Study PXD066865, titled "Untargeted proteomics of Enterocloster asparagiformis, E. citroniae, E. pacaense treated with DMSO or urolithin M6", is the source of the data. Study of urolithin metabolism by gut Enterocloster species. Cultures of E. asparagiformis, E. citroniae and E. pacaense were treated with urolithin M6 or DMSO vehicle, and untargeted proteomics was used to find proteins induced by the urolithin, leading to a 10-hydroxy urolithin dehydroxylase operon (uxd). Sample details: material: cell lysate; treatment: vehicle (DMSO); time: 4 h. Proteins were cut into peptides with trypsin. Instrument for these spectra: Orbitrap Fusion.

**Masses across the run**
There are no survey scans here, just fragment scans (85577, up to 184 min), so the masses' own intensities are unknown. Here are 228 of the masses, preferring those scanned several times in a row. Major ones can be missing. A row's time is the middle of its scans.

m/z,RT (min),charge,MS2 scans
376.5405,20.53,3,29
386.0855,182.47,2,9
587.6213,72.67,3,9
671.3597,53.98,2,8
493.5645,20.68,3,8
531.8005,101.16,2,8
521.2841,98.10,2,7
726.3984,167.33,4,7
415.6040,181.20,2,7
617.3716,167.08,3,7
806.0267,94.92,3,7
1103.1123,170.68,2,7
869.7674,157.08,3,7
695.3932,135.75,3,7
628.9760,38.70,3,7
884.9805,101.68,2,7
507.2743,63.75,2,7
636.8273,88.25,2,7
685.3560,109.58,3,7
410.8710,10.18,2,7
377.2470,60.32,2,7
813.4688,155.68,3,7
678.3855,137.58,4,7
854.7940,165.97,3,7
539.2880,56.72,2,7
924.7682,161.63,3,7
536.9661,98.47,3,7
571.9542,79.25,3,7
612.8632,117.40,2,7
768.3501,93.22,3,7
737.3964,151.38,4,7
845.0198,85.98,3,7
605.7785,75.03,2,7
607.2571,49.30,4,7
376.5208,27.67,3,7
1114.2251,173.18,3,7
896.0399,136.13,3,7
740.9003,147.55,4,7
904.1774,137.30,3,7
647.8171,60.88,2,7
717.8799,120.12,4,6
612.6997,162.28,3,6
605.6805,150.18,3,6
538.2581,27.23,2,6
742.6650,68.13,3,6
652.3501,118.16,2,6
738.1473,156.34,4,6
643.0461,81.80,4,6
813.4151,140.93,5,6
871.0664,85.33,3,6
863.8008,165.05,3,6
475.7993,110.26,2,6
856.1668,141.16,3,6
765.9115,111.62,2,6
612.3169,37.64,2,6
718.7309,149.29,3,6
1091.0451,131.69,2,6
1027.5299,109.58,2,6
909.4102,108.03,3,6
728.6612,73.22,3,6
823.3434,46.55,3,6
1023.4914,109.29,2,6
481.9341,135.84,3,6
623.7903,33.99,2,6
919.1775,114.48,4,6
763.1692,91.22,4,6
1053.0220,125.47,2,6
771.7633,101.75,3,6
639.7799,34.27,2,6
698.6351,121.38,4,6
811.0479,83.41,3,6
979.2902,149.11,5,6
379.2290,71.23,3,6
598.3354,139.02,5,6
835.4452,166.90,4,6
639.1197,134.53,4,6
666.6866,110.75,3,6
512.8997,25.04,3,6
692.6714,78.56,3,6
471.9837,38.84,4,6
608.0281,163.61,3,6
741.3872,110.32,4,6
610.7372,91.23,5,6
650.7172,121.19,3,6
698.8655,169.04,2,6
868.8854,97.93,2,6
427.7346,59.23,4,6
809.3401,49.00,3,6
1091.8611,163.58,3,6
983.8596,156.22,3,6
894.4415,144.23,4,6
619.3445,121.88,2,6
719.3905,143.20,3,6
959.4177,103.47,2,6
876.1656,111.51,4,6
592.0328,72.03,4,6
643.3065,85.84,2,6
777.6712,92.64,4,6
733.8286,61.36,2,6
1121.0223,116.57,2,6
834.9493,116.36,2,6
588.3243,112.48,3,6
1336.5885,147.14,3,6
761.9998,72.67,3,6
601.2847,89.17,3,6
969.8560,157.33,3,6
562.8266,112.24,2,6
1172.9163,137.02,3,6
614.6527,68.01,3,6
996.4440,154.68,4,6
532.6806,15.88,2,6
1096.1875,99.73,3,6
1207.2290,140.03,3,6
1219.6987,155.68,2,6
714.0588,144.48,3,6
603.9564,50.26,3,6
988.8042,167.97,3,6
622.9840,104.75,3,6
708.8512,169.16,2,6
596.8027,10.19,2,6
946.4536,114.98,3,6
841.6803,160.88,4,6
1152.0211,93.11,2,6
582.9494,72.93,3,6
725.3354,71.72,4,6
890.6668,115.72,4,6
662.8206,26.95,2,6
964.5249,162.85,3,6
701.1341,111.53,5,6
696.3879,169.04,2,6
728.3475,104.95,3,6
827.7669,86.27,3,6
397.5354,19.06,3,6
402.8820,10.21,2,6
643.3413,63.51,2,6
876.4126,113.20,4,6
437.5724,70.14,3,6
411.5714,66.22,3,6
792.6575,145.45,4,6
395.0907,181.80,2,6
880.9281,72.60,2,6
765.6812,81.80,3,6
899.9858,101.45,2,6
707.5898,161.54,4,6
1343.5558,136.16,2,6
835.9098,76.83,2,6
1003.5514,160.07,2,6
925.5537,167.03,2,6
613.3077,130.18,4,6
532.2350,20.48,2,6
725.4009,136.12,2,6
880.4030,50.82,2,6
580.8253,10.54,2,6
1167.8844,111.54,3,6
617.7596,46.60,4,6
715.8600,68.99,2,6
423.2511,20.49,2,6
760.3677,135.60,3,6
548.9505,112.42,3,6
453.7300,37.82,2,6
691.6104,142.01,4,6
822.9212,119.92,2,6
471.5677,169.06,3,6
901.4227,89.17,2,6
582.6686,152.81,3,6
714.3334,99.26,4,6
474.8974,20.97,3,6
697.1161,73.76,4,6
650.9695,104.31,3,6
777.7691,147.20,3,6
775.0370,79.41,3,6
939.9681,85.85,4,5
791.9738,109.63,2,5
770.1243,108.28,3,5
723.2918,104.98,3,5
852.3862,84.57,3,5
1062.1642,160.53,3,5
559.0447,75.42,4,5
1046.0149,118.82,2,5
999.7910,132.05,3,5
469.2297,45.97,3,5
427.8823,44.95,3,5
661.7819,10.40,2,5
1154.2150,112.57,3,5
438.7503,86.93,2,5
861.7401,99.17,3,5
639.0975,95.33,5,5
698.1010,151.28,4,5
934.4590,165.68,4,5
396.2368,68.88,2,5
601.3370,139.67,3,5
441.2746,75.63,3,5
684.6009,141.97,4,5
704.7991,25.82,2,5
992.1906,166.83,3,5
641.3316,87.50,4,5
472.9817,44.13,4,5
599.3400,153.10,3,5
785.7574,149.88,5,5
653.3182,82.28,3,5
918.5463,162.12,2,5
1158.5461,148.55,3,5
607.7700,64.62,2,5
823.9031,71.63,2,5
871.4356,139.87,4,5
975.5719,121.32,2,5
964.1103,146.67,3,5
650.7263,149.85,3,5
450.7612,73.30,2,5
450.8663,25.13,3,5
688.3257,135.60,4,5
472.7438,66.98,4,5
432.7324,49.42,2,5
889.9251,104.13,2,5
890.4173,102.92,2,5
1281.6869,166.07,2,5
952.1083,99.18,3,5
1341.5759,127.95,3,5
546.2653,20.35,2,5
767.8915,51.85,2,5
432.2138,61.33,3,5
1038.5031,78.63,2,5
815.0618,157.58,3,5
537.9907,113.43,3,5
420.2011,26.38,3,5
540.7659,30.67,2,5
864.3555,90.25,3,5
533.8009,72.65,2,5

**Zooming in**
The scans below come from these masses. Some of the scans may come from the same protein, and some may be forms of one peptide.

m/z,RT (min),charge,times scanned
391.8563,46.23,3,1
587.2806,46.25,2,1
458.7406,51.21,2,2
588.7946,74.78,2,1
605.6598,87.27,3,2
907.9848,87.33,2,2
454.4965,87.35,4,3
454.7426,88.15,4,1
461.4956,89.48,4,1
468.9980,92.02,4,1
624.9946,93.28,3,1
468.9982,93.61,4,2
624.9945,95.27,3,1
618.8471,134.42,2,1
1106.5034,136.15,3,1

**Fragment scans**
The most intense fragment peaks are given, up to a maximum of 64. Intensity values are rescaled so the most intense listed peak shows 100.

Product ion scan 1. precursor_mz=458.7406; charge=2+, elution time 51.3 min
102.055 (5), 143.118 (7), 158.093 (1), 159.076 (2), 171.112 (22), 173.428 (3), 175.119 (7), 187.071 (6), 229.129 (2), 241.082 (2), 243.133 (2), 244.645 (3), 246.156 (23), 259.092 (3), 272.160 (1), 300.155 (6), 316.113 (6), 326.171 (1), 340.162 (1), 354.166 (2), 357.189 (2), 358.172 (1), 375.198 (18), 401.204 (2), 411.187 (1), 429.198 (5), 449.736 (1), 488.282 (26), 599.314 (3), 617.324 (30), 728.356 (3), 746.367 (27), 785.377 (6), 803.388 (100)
Interpretation: IGEEIEAR
Assignment confidence: high
Source protein: 4-hydroxy-3-methylbut-2-enyl diphosphate reductase (ispH, A0A3E2VFB0, Enterocloster citroniae)
Fragment matches:
102.055 → imm(E)
143.118 → a2
158.093 → y1-NH3
159.076 → int GE-CO
171.112 → b2
175.119 → y1
187.071 → int GE
229.129 → y2-NH3
241.082 → int EE-H2O
243.133 → int EI
244.645 → y4(2+)
246.156 → y2
259.092 → int EE
272.160 → a3
300.155 → b3
316.113 → int GEE
357.189 → y3-H2O
358.172 → y3-NH3
375.198 → y3
401.204 → a4
411.187 → b4-H2O
429.198 → b4
449.736 → precursor-H2O(2+)
488.282 → y4
599.314 → y5-H2O
617.324 → y5
728.356 → y6-H2O
746.367 → y6
785.377 → y7-H2O
803.388 → y7

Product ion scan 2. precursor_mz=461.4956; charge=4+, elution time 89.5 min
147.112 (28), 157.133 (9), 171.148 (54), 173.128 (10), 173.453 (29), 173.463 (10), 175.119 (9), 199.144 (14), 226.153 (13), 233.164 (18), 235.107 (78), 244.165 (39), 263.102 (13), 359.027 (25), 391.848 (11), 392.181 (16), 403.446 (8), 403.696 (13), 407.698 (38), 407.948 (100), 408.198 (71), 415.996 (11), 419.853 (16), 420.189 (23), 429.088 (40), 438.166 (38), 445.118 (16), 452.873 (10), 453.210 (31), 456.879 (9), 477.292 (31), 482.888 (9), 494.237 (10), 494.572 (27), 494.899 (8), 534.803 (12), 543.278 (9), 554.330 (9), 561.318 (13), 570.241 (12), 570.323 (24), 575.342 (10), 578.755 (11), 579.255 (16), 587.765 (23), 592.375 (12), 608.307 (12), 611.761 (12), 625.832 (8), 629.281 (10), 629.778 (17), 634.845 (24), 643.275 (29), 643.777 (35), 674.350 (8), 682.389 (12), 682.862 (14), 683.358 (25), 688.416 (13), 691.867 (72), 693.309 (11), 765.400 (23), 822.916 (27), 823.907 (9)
Interpretation: VVDFNEADHKIS(fo)LSIK
Assignment confidence: low
Alternative assignments: VVDFNEADHKISLS(fo)IK, low
Source protein: 4-hydroxy-3-methylbut-2-enyl diphosphate reductase (ispH, A0A3E2VFB0, Enterocloster citroniae)
Fragment matches (best match):
147.112 → y1
171.148 → a2
199.144 → b2
477.292 → y8(2+)
534.803 → y9(2+)
561.318 → y10-H2O(2+)
570.323 → y10(2+)
575.342 → y5
625.832 → y11-H2O(2+)
634.845 → y11(2+)
682.862 → y12-H2O(2+)
683.358 → y12-NH3(2+)
688.416 → y6
691.867 → y12(2+)
765.400 → y13(2+)
822.916 → y14(2+)

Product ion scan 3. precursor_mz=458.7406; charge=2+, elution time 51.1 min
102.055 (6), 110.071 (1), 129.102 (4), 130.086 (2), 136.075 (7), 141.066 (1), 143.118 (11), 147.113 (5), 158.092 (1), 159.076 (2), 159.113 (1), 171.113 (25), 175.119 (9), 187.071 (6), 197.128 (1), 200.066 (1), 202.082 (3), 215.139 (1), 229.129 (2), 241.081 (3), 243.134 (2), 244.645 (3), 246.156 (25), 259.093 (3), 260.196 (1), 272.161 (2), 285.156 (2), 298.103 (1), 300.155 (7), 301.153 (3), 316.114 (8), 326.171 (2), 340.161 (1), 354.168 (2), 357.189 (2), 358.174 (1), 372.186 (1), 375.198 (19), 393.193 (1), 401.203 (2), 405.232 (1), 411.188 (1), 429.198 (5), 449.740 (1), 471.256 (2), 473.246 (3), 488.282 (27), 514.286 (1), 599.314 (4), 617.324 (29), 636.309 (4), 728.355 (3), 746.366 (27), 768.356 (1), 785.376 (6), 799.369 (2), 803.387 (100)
The same precursor as scan 1 and at about the same time. The peaks in common include scan 1's y1, y2, y3, y4, y4(2+), y5, y6 and y7.
Interpretation: IGEEIEAR
Assignment confidence: high
Source protein: 4-hydroxy-3-methylbut-2-enyl diphosphate reductase (ispH, A0A3E2VFB0, Enterocloster citroniae)
Fragment matches:
102.055 → imm(E)
143.118 → a2
158.092 → y1-NH3
159.076 → int GE-CO
171.113 → b2
175.119 → y1
187.071 → int GE
215.139 → int EI-CO
229.129 → y2-NH3
241.081 → int EE-H2O
243.134 → int EI
244.645 → y4(2+)
246.156 → y2
259.093 → int EE
272.161 → a3
298.103 → int GEE-H2O
300.155 → b3
316.114 → int GEE
357.189 → y3-H2O
358.174 → y3-NH3
375.198 → y3
393.193 → y7-H2O(2+)
401.203 → a4
411.188 → b4-H2O
429.198 → b4
471.256 → y4-NH3
488.282 → y4
599.314 → y5-H2O
617.324 → y5
728.355 → y6-H2O
746.366 → y6
785.376 → y7-H2O
803.387 → y7

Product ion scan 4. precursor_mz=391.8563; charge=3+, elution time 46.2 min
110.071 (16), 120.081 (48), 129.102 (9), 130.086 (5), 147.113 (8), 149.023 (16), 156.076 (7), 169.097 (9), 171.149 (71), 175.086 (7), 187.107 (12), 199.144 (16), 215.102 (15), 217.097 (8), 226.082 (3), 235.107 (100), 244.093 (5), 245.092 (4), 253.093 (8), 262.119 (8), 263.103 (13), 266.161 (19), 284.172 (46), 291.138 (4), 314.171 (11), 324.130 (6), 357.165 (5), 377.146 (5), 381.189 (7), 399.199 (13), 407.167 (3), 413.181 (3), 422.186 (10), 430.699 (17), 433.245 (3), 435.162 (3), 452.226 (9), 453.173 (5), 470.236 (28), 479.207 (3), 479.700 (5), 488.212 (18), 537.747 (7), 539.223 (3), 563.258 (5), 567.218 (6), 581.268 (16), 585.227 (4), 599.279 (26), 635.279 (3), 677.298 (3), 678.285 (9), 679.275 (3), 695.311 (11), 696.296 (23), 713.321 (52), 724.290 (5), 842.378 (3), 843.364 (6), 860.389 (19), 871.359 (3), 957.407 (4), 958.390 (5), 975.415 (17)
Interpretation: VVDFNEADHK
Assignment confidence: high
Source protein: 4-hydroxy-3-methylbut-2-enyl diphosphate reductase (ispH, A0A3E2VFB0, Enterocloster citroniae)
Fragment matches:
110.071 → imm(H)
120.081 → imm(F)
129.102 → y1-H2O
130.086 → y1-NH3
147.113 → y1
171.149 → a2
187.107 → int VD-CO
199.144 → b2
215.102 → int VD
226.082 → int NE-H2O
235.107 → int DF-CO
244.093 → int NE
253.093 → int DH
262.119 → int FN
263.103 → int DF
266.161 → y2-H2O
284.172 → y2
291.138 → y5-H2O(2+)
314.171 → b3
324.130 → int ADH
357.165 → y6(2+)
377.146 → int DFN
381.189 → y3-H2O
399.199 → y3
422.186 → y7-NH3(2+)
430.699 → y7(2+)
452.226 → y4-H2O
453.173 → int EADH
470.236 → y4
479.207 → y8-H2O(2+)
479.700 → y8-NH3(2+)
488.212 → y8(2+)
537.747 → y9(2+)
581.268 → y5-H2O
599.279 → y5
695.311 → y6-H2O
696.296 → y6-NH3
713.321 → y6
842.378 → y7-H2O
843.364 → y7-NH3
860.389 → y7
957.407 → y8-H2O
958.390 → y8-NH3
975.415 → y8

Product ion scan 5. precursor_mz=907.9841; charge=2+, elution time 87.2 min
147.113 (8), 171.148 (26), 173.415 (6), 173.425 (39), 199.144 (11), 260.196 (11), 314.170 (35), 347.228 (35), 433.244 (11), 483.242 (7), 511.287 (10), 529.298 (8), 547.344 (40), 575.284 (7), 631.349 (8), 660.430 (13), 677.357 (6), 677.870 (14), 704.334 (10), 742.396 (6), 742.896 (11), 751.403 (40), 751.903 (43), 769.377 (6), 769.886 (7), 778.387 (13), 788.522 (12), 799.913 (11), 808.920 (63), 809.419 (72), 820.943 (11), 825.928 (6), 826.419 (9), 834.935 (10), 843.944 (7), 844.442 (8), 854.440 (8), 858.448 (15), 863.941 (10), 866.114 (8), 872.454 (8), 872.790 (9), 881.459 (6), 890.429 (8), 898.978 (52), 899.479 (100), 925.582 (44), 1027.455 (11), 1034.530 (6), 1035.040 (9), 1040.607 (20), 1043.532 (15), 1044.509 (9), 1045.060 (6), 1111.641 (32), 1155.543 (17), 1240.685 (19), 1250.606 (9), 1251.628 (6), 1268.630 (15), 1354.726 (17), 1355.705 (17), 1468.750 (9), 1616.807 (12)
Relative to scan 4, this peptide measures about 641.41 Da heavier. Recurring here: that scan's b2, b3 and y1. Shifted by that mass: that scan's y2 to 925.582 (y8 here), y3 to 1040.607 (y9 here), y4 to 1111.641 (y10 here), y5 to 1240.685 (y11 here), y6 to 1354.726 (y12 here).
Interpretation: VVDFNEADHKISLSIK
Assignment confidence: high
Source protein: 4-hydroxy-3-methylbut-2-enyl diphosphate reductase (ispH, A0A3E2VFB0, Enterocloster citroniae)
Fragment matches:
147.113 → y1
171.148 → a2
199.144 → b2
260.196 → y2
314.170 → b3
347.228 → y3
547.344 → y5
575.284 → b5
660.430 → y6
677.870 → y12(2+)
742.396 → y13-H2O(2+)
742.896 → y13-NH3(2+)
751.403 → y13(2+)
751.903 → y13(2+) iso1
769.377 → b14-H2O(2+)
769.886 → b14-NH3(2+)
778.387 → b14(2+)
788.522 → y7
799.913 → y14-H2O(2+)
808.920 → y14(2+)
809.419 → y14(2+) iso1
825.928 → b15-H2O(2+)
826.419 → b15-NH3(2+)
834.935 → b15(2+)
858.448 → y15(2+)
898.978 → precursor-H2O(2+)
899.479 → precursor-NH3(2+)
925.582 → y8
1027.455 → b9
1040.607 → y9
1111.641 → y10
1155.543 → b10
1240.685 → y11
1250.606 → b11-H2O
1268.630 → b11
1354.726 → y12
1468.750 → b13
1616.807 → y14

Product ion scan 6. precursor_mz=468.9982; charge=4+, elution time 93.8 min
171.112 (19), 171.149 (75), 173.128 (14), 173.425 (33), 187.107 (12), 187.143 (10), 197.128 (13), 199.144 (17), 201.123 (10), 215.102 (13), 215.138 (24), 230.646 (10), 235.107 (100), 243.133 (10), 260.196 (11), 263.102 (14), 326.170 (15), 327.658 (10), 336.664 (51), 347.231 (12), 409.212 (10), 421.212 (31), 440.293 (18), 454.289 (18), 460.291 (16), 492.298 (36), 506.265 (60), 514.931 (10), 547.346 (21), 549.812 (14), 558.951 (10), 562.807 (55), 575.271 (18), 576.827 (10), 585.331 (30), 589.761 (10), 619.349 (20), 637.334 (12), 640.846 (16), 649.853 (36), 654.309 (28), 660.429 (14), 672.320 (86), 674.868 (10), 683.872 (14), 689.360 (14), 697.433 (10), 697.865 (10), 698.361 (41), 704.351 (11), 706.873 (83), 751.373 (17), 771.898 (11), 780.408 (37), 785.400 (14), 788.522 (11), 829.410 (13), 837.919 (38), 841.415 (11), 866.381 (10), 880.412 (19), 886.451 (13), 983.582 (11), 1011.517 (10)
Compared with scan 5, this peptide measures about 58.01 Da heavier. The peaks in common include that scan's b2, y2, y3, y5 and y6. Moved by the same mass, divided by the ion's charge: that scan's y8 to 983.582, y12(2+) to 706.873, y13(2+) to 780.408, y14(2+) to 837.919.
Interpretation: VVDFNEADHK(cm)ISLSIK
Assignment confidence: medium
Source protein: 4-hydroxy-3-methylbut-2-enyl diphosphate reductase (ispH, A0A3E2VFB0, Enterocloster citroniae), if the peptide is right
Fragment matches:
171.149 → a2
199.144 → b2
260.196 → y2
347.231 → y3
492.298 → y8(2+)
547.346 → y5
549.812 → y9(2+)
558.951 → y14(3+)
585.331 → y10(2+)
640.846 → y11-H2O(2+)
649.853 → y11(2+)
660.429 → y6
697.865 → y12-H2O(2+)
698.361 → y12-NH3(2+)
706.873 → y12(2+)
771.898 → y13-NH3(2+)
780.408 → y13(2+)
829.410 → y14-NH3(2+)
837.919 → y14(2+)
983.582 → y8

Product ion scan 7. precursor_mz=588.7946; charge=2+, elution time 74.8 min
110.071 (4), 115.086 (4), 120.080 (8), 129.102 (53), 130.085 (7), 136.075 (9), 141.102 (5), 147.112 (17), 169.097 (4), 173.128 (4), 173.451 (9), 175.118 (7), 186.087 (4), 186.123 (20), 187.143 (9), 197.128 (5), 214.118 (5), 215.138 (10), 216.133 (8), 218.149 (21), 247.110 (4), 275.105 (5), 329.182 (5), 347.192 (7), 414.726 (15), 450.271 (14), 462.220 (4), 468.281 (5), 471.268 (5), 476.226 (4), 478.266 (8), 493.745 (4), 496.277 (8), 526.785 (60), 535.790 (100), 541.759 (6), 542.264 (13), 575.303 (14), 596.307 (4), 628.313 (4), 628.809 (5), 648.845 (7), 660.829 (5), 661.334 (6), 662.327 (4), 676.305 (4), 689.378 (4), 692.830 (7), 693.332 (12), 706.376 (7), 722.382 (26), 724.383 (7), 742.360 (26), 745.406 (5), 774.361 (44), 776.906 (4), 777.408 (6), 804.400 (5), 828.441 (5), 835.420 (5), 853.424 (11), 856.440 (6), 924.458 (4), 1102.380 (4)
Interpretation: unassigned

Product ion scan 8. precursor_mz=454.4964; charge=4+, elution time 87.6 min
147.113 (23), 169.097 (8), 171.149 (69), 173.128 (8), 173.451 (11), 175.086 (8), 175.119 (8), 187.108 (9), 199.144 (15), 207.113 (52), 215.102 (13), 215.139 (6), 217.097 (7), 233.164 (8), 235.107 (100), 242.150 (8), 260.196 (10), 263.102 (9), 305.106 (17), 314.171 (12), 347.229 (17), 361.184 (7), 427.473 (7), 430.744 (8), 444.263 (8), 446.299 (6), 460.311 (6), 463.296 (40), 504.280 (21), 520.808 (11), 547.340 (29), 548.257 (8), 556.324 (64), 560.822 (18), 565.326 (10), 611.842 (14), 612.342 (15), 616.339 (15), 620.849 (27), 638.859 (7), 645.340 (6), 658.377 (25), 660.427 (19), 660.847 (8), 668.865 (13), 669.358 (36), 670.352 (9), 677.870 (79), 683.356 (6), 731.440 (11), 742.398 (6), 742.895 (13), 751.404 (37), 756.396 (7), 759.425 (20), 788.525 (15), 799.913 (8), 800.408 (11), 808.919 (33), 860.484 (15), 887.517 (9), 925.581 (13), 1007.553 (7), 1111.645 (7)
The same neutral mass as scan 5, in a different charge state and at about the same time. The peaks in common include scan 5's y5, y6, y7, y8, y10, y12(2+), y13(2+) and y14(2+).
Interpretation: VVDFNEADHKISLSIK
Assignment confidence: high
Source protein: 4-hydroxy-3-methylbut-2-enyl diphosphate reductase (ispH, A0A3E2VFB0, Enterocloster citroniae)
Fragment matches:
147.113 → y1
171.149 → a2
187.108 → int VD-CO
199.144 → b2
215.102 → int VD
235.107 → int DF-CO
260.196 → y2
263.102 → int DF
314.171 → b3
347.229 → y3
460.311 → y4
463.296 → y8(2+)
520.808 → y9(2+)
547.340 → y5
556.324 → y10(2+)
611.842 → y11-H2O(2+)
612.342 → y11-H2O(2+) iso1
620.849 → y11(2+)
660.427 → y6
668.865 → y12-H2O(2+)
669.358 → y12-NH3(2+)
677.870 → y12(2+)
742.398 → y13-H2O(2+)
742.895 → y13-NH3(2+)
751.404 → y13(2+)
788.525 → y7
799.913 → y14-H2O(2+)
800.408 → y14-NH3(2+)
808.919 → y14(2+)
925.581 → y8
1111.645 → y10

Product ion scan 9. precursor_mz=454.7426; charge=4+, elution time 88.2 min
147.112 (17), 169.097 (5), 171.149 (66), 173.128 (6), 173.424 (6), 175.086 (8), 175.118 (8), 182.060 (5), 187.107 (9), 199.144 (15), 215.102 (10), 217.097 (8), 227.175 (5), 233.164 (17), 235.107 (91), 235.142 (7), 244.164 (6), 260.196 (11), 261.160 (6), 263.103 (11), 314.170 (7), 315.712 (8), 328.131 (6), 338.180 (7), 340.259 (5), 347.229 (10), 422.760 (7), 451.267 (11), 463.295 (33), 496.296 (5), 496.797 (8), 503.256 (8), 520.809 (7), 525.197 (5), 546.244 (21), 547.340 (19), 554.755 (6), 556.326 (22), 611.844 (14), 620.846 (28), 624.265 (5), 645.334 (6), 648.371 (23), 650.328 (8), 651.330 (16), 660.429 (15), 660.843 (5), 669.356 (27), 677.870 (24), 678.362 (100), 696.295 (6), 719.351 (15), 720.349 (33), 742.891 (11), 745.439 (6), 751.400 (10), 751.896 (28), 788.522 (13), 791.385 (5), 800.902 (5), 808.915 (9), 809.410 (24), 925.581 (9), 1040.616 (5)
Compared with scan 8, the neutral mass is about 0.98 Da heavier. Recurring here: that scan's y5, y6, y7, y8, y8(2+), y9(2+), y10(2+) and y11(2+). Moved by the same mass, divided by the ion's charge: scan 8's y12(2+) to 678.362, y13(2+) to 751.896, y14(2+) to 809.410.
Interpretation: VVDFN(deam)EADHKISLSIK
Assignment confidence: fairly high
Source protein: 4-hydroxy-3-methylbut-2-enyl diphosphate reductase (ispH, A0A3E2VFB0, Enterocloster citroniae)
Fragment matches:
147.112 → y1
171.149 → a2
187.107 → int VD-CO
199.144 → b2
215.102 → int VD
235.107 → int DF-CO
260.196 → y2
263.103 → int DF
314.170 → b3
347.229 → y3
463.295 → y8(2+)
520.809 → y9(2+)
547.340 → y5
556.326 → y10(2+)
611.844 → y11-H2O(2+)
620.846 → y11(2+)
660.429 → y6
669.356 → y12-H2O(2+)
678.362 → y12(2+)
742.891 → y13-H2O(2+)
751.896 → y13(2+)
788.522 → y7
800.902 → y14-NH3(2+)
809.410 → y14(2+)
925.581 → y8
1040.616 → y9

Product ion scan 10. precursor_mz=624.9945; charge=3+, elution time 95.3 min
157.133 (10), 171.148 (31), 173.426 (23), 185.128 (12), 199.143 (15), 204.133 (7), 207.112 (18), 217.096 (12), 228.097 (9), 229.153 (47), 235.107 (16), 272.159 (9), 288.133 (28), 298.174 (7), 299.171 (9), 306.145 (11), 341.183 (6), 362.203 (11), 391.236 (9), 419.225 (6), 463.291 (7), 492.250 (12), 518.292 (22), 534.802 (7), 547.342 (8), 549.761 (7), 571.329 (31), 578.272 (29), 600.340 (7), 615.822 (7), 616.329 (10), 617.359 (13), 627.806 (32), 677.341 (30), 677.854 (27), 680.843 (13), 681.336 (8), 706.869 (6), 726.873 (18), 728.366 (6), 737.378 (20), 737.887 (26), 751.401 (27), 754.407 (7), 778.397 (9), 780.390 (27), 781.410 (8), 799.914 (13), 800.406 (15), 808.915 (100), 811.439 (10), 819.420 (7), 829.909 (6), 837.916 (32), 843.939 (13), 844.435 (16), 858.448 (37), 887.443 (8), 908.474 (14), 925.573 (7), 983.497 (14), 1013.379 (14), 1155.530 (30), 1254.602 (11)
Interpretation: no peptide assigned

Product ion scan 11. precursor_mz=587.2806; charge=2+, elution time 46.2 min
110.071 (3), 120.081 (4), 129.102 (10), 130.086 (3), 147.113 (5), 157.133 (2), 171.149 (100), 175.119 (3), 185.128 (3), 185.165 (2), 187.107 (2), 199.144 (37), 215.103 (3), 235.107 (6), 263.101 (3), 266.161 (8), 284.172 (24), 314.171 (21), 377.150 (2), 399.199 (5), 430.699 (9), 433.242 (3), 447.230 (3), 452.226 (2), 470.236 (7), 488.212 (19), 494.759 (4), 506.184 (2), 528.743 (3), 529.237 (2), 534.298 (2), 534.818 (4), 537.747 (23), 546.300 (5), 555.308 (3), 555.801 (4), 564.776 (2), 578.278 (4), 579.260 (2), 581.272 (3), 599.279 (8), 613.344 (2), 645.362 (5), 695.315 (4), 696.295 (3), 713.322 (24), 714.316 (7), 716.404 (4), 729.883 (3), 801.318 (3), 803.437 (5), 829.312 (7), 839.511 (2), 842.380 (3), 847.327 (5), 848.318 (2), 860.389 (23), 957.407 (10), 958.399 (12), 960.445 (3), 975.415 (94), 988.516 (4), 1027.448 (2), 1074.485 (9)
Same neutral mass as scan 4, in a different charge state and at about the same time. Shared peaks include scan 4's y4, y5, y6, y7, y7(2+), y8, y8(2+) and y9(2+).
Interpretation: VVDFNEADHK
Assignment confidence: high
Source protein: 4-hydroxy-3-methylbut-2-enyl diphosphate reductase (ispH, A0A3E2VFB0, Enterocloster citroniae)
Fragment matches:
110.071 → imm(H)
120.081 → imm(F)
129.102 → y1-H2O
130.086 → y1-NH3
147.113 → y1
171.149 → a2
187.107 → int VD-CO
199.144 → b2
215.103 → int VD
235.107 → int DF-CO
263.101 → int DF
266.161 → y2-H2O
284.172 → y2
314.171 → b3
399.199 → y3
430.699 → y7(2+)
452.226 → y4-H2O
470.236 → y4
488.212 → y8(2+)
506.184 → int DFNE
528.743 → y9-H2O(2+)
529.237 → y9-NH3(2+)
537.747 → y9(2+)
578.278 → precursor-H2O(2+)
581.272 → y5-H2O
599.279 → y5
695.315 → y6-H2O
696.295 → y6-NH3
713.322 → y6
842.380 → y7-H2O
860.389 → y7
957.407 → y8-H2O
958.399 → y8-NH3
975.415 → y8
1027.448 → b9
1074.485 → y9

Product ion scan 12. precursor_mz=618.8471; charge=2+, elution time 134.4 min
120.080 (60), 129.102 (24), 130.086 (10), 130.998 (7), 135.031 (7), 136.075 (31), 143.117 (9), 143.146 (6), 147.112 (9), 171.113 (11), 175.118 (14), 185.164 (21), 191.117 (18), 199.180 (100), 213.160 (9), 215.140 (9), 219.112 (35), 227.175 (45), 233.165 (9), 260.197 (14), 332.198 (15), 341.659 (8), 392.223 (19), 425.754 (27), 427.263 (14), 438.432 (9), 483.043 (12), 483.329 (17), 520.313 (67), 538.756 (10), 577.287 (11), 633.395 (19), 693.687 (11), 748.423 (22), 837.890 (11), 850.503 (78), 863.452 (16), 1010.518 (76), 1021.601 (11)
Interpretation: LLFDDIPYLK
Assignment confidence: high
Source protein: Arginine deiminase (arcA, A0ABV1D2V6, Enterocloster hominis)
Fragment matches:
120.080 → imm(F)
129.102 → y1-H2O
130.086 → y1-NH3
136.075 → imm(Y)
147.112 → y1
199.180 → a2
227.175 → b2
260.197 → y2
520.313 → y4
633.395 → y5
748.423 → y6
863.452 → y7
1010.518 → y8

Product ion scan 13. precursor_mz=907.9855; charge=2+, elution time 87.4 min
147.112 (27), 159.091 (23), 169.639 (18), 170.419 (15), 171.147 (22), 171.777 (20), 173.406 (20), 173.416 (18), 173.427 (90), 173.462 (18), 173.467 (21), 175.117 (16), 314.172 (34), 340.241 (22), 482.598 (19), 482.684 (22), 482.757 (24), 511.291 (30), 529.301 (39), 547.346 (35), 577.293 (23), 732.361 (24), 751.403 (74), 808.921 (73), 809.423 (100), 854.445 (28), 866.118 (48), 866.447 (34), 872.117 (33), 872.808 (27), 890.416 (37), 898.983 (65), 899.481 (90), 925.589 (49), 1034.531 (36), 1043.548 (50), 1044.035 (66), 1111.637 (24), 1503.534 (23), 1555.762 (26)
The same neutral mass as scan 8, in a different charge state and at about the same time. Shared peaks include scan 8's b3, y1, y5, y8, y10, y13(2+) and y14(2+).
Interpretation: VVDFNEADHKISLSIK
Assignment confidence: fairly high
Source protein: 4-hydroxy-3-methylbut-2-enyl diphosphate reductase (ispH, A0A3E2VFB0, Enterocloster citroniae)
Fragment matches:
147.112 → y1
171.147 → a2
314.172 → b3
547.346 → y5
751.403 → y13(2+)
808.921 → y14(2+)
809.423 → y14(2+) iso1
898.983 → precursor-H2O(2+)
899.481 → precursor-NH3(2+)
925.589 → y8
1111.637 → y10
1555.762 → b14

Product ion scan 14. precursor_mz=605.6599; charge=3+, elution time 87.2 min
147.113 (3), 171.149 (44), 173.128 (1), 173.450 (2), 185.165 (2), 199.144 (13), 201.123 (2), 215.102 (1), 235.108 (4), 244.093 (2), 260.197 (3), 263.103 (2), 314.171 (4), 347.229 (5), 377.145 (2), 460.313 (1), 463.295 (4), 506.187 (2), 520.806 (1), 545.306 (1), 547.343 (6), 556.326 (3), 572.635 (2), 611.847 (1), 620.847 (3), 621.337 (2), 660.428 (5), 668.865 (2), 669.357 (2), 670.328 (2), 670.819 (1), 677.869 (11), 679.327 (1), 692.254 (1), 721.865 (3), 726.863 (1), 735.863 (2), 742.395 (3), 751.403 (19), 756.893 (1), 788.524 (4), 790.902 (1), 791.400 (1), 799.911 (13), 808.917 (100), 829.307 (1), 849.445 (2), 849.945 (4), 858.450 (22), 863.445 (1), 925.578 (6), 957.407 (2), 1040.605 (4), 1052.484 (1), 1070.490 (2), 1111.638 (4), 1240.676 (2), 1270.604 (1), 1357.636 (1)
The same neutral mass as scan 8, in a different charge state and at about the same time. The peaks in common include scan 8's y8(2+), y9(2+), y10, y10(2+), y11(2+), y12(2+), y13(2+) and y14(2+).
Interpretation: VVDFNEADHKISLSIK
Assignment confidence: high
Source protein: 4-hydroxy-3-methylbut-2-enyl diphosphate reductase (ispH, A0A3E2VFB0, Enterocloster citroniae)
Fragment matches:
147.113 → y1
171.149 → a2
173.128 → int IS-CO
199.144 → b2
201.123 → int IS
215.102 → int VD
235.108 → int DF-CO
244.093 → int NE
260.197 → y2
263.103 → int DF
314.171 → b3
347.229 → y3
377.145 → int DFN
460.313 → y4
463.295 → y8(2+)
506.187 → int DFNE
520.806 → y9(2+)
547.343 → y5
556.326 → y10(2+)
572.635 → y15(3+)
611.847 → y11-H2O(2+)
620.847 → y11(2+)
660.428 → y6
668.865 → y12-H2O(2+)
669.357 → y12-NH3(2+)
677.869 → y12(2+)
742.395 → y13-H2O(2+)
751.403 → y13(2+)
788.524 → y7
799.911 → y14-H2O(2+)
808.917 → y14(2+)
849.445 → y15-H2O(2+)
849.945 → y15-NH3(2+)
858.450 → y15(2+)
925.578 → y8
1040.605 → y9
1111.638 → y10

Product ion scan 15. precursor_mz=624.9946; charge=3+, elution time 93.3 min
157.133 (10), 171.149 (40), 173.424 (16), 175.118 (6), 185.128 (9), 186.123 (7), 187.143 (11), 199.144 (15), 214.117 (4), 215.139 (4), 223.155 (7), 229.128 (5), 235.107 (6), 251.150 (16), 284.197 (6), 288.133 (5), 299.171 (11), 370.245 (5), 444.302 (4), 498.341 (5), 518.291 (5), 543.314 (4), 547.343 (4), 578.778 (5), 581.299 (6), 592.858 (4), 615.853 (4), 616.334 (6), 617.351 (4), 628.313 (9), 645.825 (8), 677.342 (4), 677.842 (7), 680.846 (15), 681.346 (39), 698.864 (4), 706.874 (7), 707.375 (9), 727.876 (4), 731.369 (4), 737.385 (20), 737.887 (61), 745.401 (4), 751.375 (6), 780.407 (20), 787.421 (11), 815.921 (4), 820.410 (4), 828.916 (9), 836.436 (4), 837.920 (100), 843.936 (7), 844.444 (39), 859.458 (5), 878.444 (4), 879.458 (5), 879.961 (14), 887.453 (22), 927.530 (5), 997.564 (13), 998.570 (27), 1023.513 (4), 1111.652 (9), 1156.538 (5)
Interpretation: VVDFNEADHK(cm)ISLSIK
Assignment confidence: very low
Source protein: 4-hydroxy-3-methylbut-2-enyl diphosphate reductase (ispH, A0A3E2VFB0, Enterocloster citroniae), if the peptide is right
Fragment matches:
171.149 → a2
199.144 → b2
547.343 → y5
706.874 → y12(2+)
707.375 → y12(2+) iso1
780.407 → y13(2+)
828.916 → y14-H2O(2+)
837.920 → y14(2+)
878.444 → y15-H2O(2+)
887.453 → y15(2+)

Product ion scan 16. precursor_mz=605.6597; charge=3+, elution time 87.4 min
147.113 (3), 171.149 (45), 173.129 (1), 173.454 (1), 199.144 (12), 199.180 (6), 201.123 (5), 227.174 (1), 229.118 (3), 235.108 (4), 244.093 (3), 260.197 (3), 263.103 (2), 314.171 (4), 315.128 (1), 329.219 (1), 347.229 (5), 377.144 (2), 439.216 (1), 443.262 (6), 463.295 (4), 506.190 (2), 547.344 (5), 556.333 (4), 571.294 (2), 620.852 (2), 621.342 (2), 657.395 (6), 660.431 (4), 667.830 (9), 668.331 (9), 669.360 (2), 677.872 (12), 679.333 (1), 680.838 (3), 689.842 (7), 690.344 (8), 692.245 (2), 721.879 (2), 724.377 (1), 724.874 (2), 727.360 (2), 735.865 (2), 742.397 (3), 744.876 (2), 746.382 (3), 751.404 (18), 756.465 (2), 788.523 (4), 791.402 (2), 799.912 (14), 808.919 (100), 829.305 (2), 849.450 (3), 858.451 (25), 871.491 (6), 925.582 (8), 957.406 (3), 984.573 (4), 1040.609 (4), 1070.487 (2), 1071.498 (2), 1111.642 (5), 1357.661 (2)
The same precursor as scan 14 and at about the same time. Recurring here: scan 14's y9, y10, y10(2+), y11(2+), y12(2+), y13(2+), y14(2+) and y15(2+).
Interpretation: VVDFNEADHKISLSIK
Assignment confidence: high
Source protein: 4-hydroxy-3-methylbut-2-enyl diphosphate reductase (ispH, A0A3E2VFB0, Enterocloster citroniae)
Fragment matches:
147.113 → y1
171.149 → a2
173.129 → int IS-CO
199.144 → b2
201.123 → int IS
235.108 → int DF-CO
244.093 → int NE
260.197 → y2
263.103 → int DF
314.171 → b3
315.128 → int NEA
329.219 → y3-H2O
347.229 → y3
377.144 → int DFN
463.295 → y8(2+)
506.190 → int DFNE
547.344 → y5
556.333 → y10(2+)
620.852 → y11(2+)
660.431 → y6
669.360 → y12-NH3(2+)
677.872 → y12(2+)
742.397 → y13-H2O(2+)
751.404 → y13(2+)
788.523 → y7
799.912 → y14-H2O(2+)
808.919 → y14(2+)
849.450 → y15-H2O(2+)
858.451 → y15(2+)
925.582 → y8
1040.609 → y9
1111.642 → y10

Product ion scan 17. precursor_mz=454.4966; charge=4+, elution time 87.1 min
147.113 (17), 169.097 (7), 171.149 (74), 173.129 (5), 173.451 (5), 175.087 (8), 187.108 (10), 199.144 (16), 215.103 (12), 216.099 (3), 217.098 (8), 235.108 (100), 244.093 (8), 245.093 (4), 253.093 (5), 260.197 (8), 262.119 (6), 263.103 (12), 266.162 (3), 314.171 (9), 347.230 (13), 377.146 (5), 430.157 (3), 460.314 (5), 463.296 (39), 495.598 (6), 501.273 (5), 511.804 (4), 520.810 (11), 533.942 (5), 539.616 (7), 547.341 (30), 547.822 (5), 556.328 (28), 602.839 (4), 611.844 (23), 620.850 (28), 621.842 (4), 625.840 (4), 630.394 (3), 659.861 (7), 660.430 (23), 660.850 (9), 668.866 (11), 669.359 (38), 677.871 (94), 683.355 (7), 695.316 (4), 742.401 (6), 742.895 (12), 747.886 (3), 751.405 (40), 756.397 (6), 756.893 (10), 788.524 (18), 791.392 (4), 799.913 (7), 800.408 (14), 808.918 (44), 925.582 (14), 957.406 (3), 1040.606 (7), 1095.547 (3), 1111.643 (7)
Same neutral mass as scan 16, at another charge and at about the same time. Recurring here: scan 16's y8(2+), y9, y10, y10(2+), y11(2+), y12(2+), y13(2+) and y14(2+).
Interpretation: VVDFNEADHKISLSIK
Assignment confidence: high
Source protein: 4-hydroxy-3-methylbut-2-enyl diphosphate reductase (ispH, A0A3E2VFB0, Enterocloster citroniae)
Fragment matches:
147.113 → y1
171.149 → a2
187.108 → int VD-CO
199.144 → b2
215.103 → int VD
216.099 → int NE-CO
235.108 → int DF-CO
244.093 → int NE
253.093 → int DH
260.197 → y2
262.119 → int FN
263.103 → int DF
266.162 → int HK
314.171 → b3
347.230 → y3
377.146 → int DFN
430.157 → int NEAD
460.314 → y4
463.296 → y8(2+)
501.273 → y13(3+)
511.804 → y9-H2O(2+)
520.810 → y9(2+)
539.616 → y14(3+)
547.341 → y5
556.328 → y10(2+)
611.844 → y11-H2O(2+)
620.850 → y11(2+)
660.430 → y6
668.866 → y12-H2O(2+)
669.359 → y12-NH3(2+)
677.871 → y12(2+)
742.401 → y13-H2O(2+)
742.895 → y13-NH3(2+)
751.405 → y13(2+)
788.524 → y7
799.913 → y14-H2O(2+)
800.408 → y14-NH3(2+)
808.918 → y14(2+)
925.582 → y8
1040.606 → y9
1111.643 → y10

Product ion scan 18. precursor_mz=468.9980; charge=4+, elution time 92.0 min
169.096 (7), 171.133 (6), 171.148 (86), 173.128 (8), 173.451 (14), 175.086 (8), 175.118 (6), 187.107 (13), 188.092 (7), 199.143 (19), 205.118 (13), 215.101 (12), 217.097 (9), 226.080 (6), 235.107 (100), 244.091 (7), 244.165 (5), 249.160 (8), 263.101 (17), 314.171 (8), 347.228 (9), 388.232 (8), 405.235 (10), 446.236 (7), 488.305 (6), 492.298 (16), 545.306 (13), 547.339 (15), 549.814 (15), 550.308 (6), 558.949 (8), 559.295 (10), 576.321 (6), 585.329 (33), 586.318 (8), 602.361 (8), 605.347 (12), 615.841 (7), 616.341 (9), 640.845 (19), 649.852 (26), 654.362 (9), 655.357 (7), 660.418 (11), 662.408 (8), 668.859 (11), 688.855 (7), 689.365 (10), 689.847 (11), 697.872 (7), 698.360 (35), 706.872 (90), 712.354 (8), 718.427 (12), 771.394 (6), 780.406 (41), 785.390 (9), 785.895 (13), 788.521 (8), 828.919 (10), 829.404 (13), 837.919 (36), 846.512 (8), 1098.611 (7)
Interpretation: no peptide assigned

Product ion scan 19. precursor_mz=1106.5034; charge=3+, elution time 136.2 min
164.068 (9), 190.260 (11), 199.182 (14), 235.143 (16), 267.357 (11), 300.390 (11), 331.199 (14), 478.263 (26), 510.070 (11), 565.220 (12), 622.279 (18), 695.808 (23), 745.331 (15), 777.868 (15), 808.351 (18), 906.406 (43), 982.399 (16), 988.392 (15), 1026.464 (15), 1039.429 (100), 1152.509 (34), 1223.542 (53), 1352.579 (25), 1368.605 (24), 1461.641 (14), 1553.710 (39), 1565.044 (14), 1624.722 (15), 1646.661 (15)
Interpretation: unidentified

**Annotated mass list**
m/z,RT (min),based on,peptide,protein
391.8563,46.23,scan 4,VVDFNEADHK,ispH
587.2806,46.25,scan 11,VVDFNEADHK,ispH
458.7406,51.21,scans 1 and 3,IGEEIEAR,ispH
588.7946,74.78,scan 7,unassigned,-
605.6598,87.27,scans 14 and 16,VVDFNEADHKISLSIK,ispH
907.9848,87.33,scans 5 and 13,VVDFNEADHKISLSIK,ispH
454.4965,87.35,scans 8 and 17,VVDFNEADHKISLSIK,ispH
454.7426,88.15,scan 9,VVDFN(deam)EADHKISLSIK,ispH
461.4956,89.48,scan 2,VVDFNEADHKIS(fo)LSIK (site uncertain),ispH
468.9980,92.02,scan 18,unassigned,-
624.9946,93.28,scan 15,VVDFNEADHK(cm)ISLSIK (only a guess),"ispH, if the peptide is right"
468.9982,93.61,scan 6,VVDFNEADHK(cm)ISLSIK (uncertain),"ispH, if the peptide is right"
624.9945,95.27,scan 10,unassigned,-
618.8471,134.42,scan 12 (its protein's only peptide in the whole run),LLFDDIPYLK,arcA (rests on one peptide)
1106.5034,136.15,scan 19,unassigned,-

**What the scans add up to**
- Scans 1, 2, 3, 4, 5, 8, 9, 11, 13, 14, 16 and 17: 3 peptides of 4-hydroxy-3-methylbut-2-enyl diphosphate reductase (ispH, A0A3E2VFB0, Enterocloster citroniae). These scans cover residues 614-637 of its 663 residues. Scans 6 and 15 may belong here too.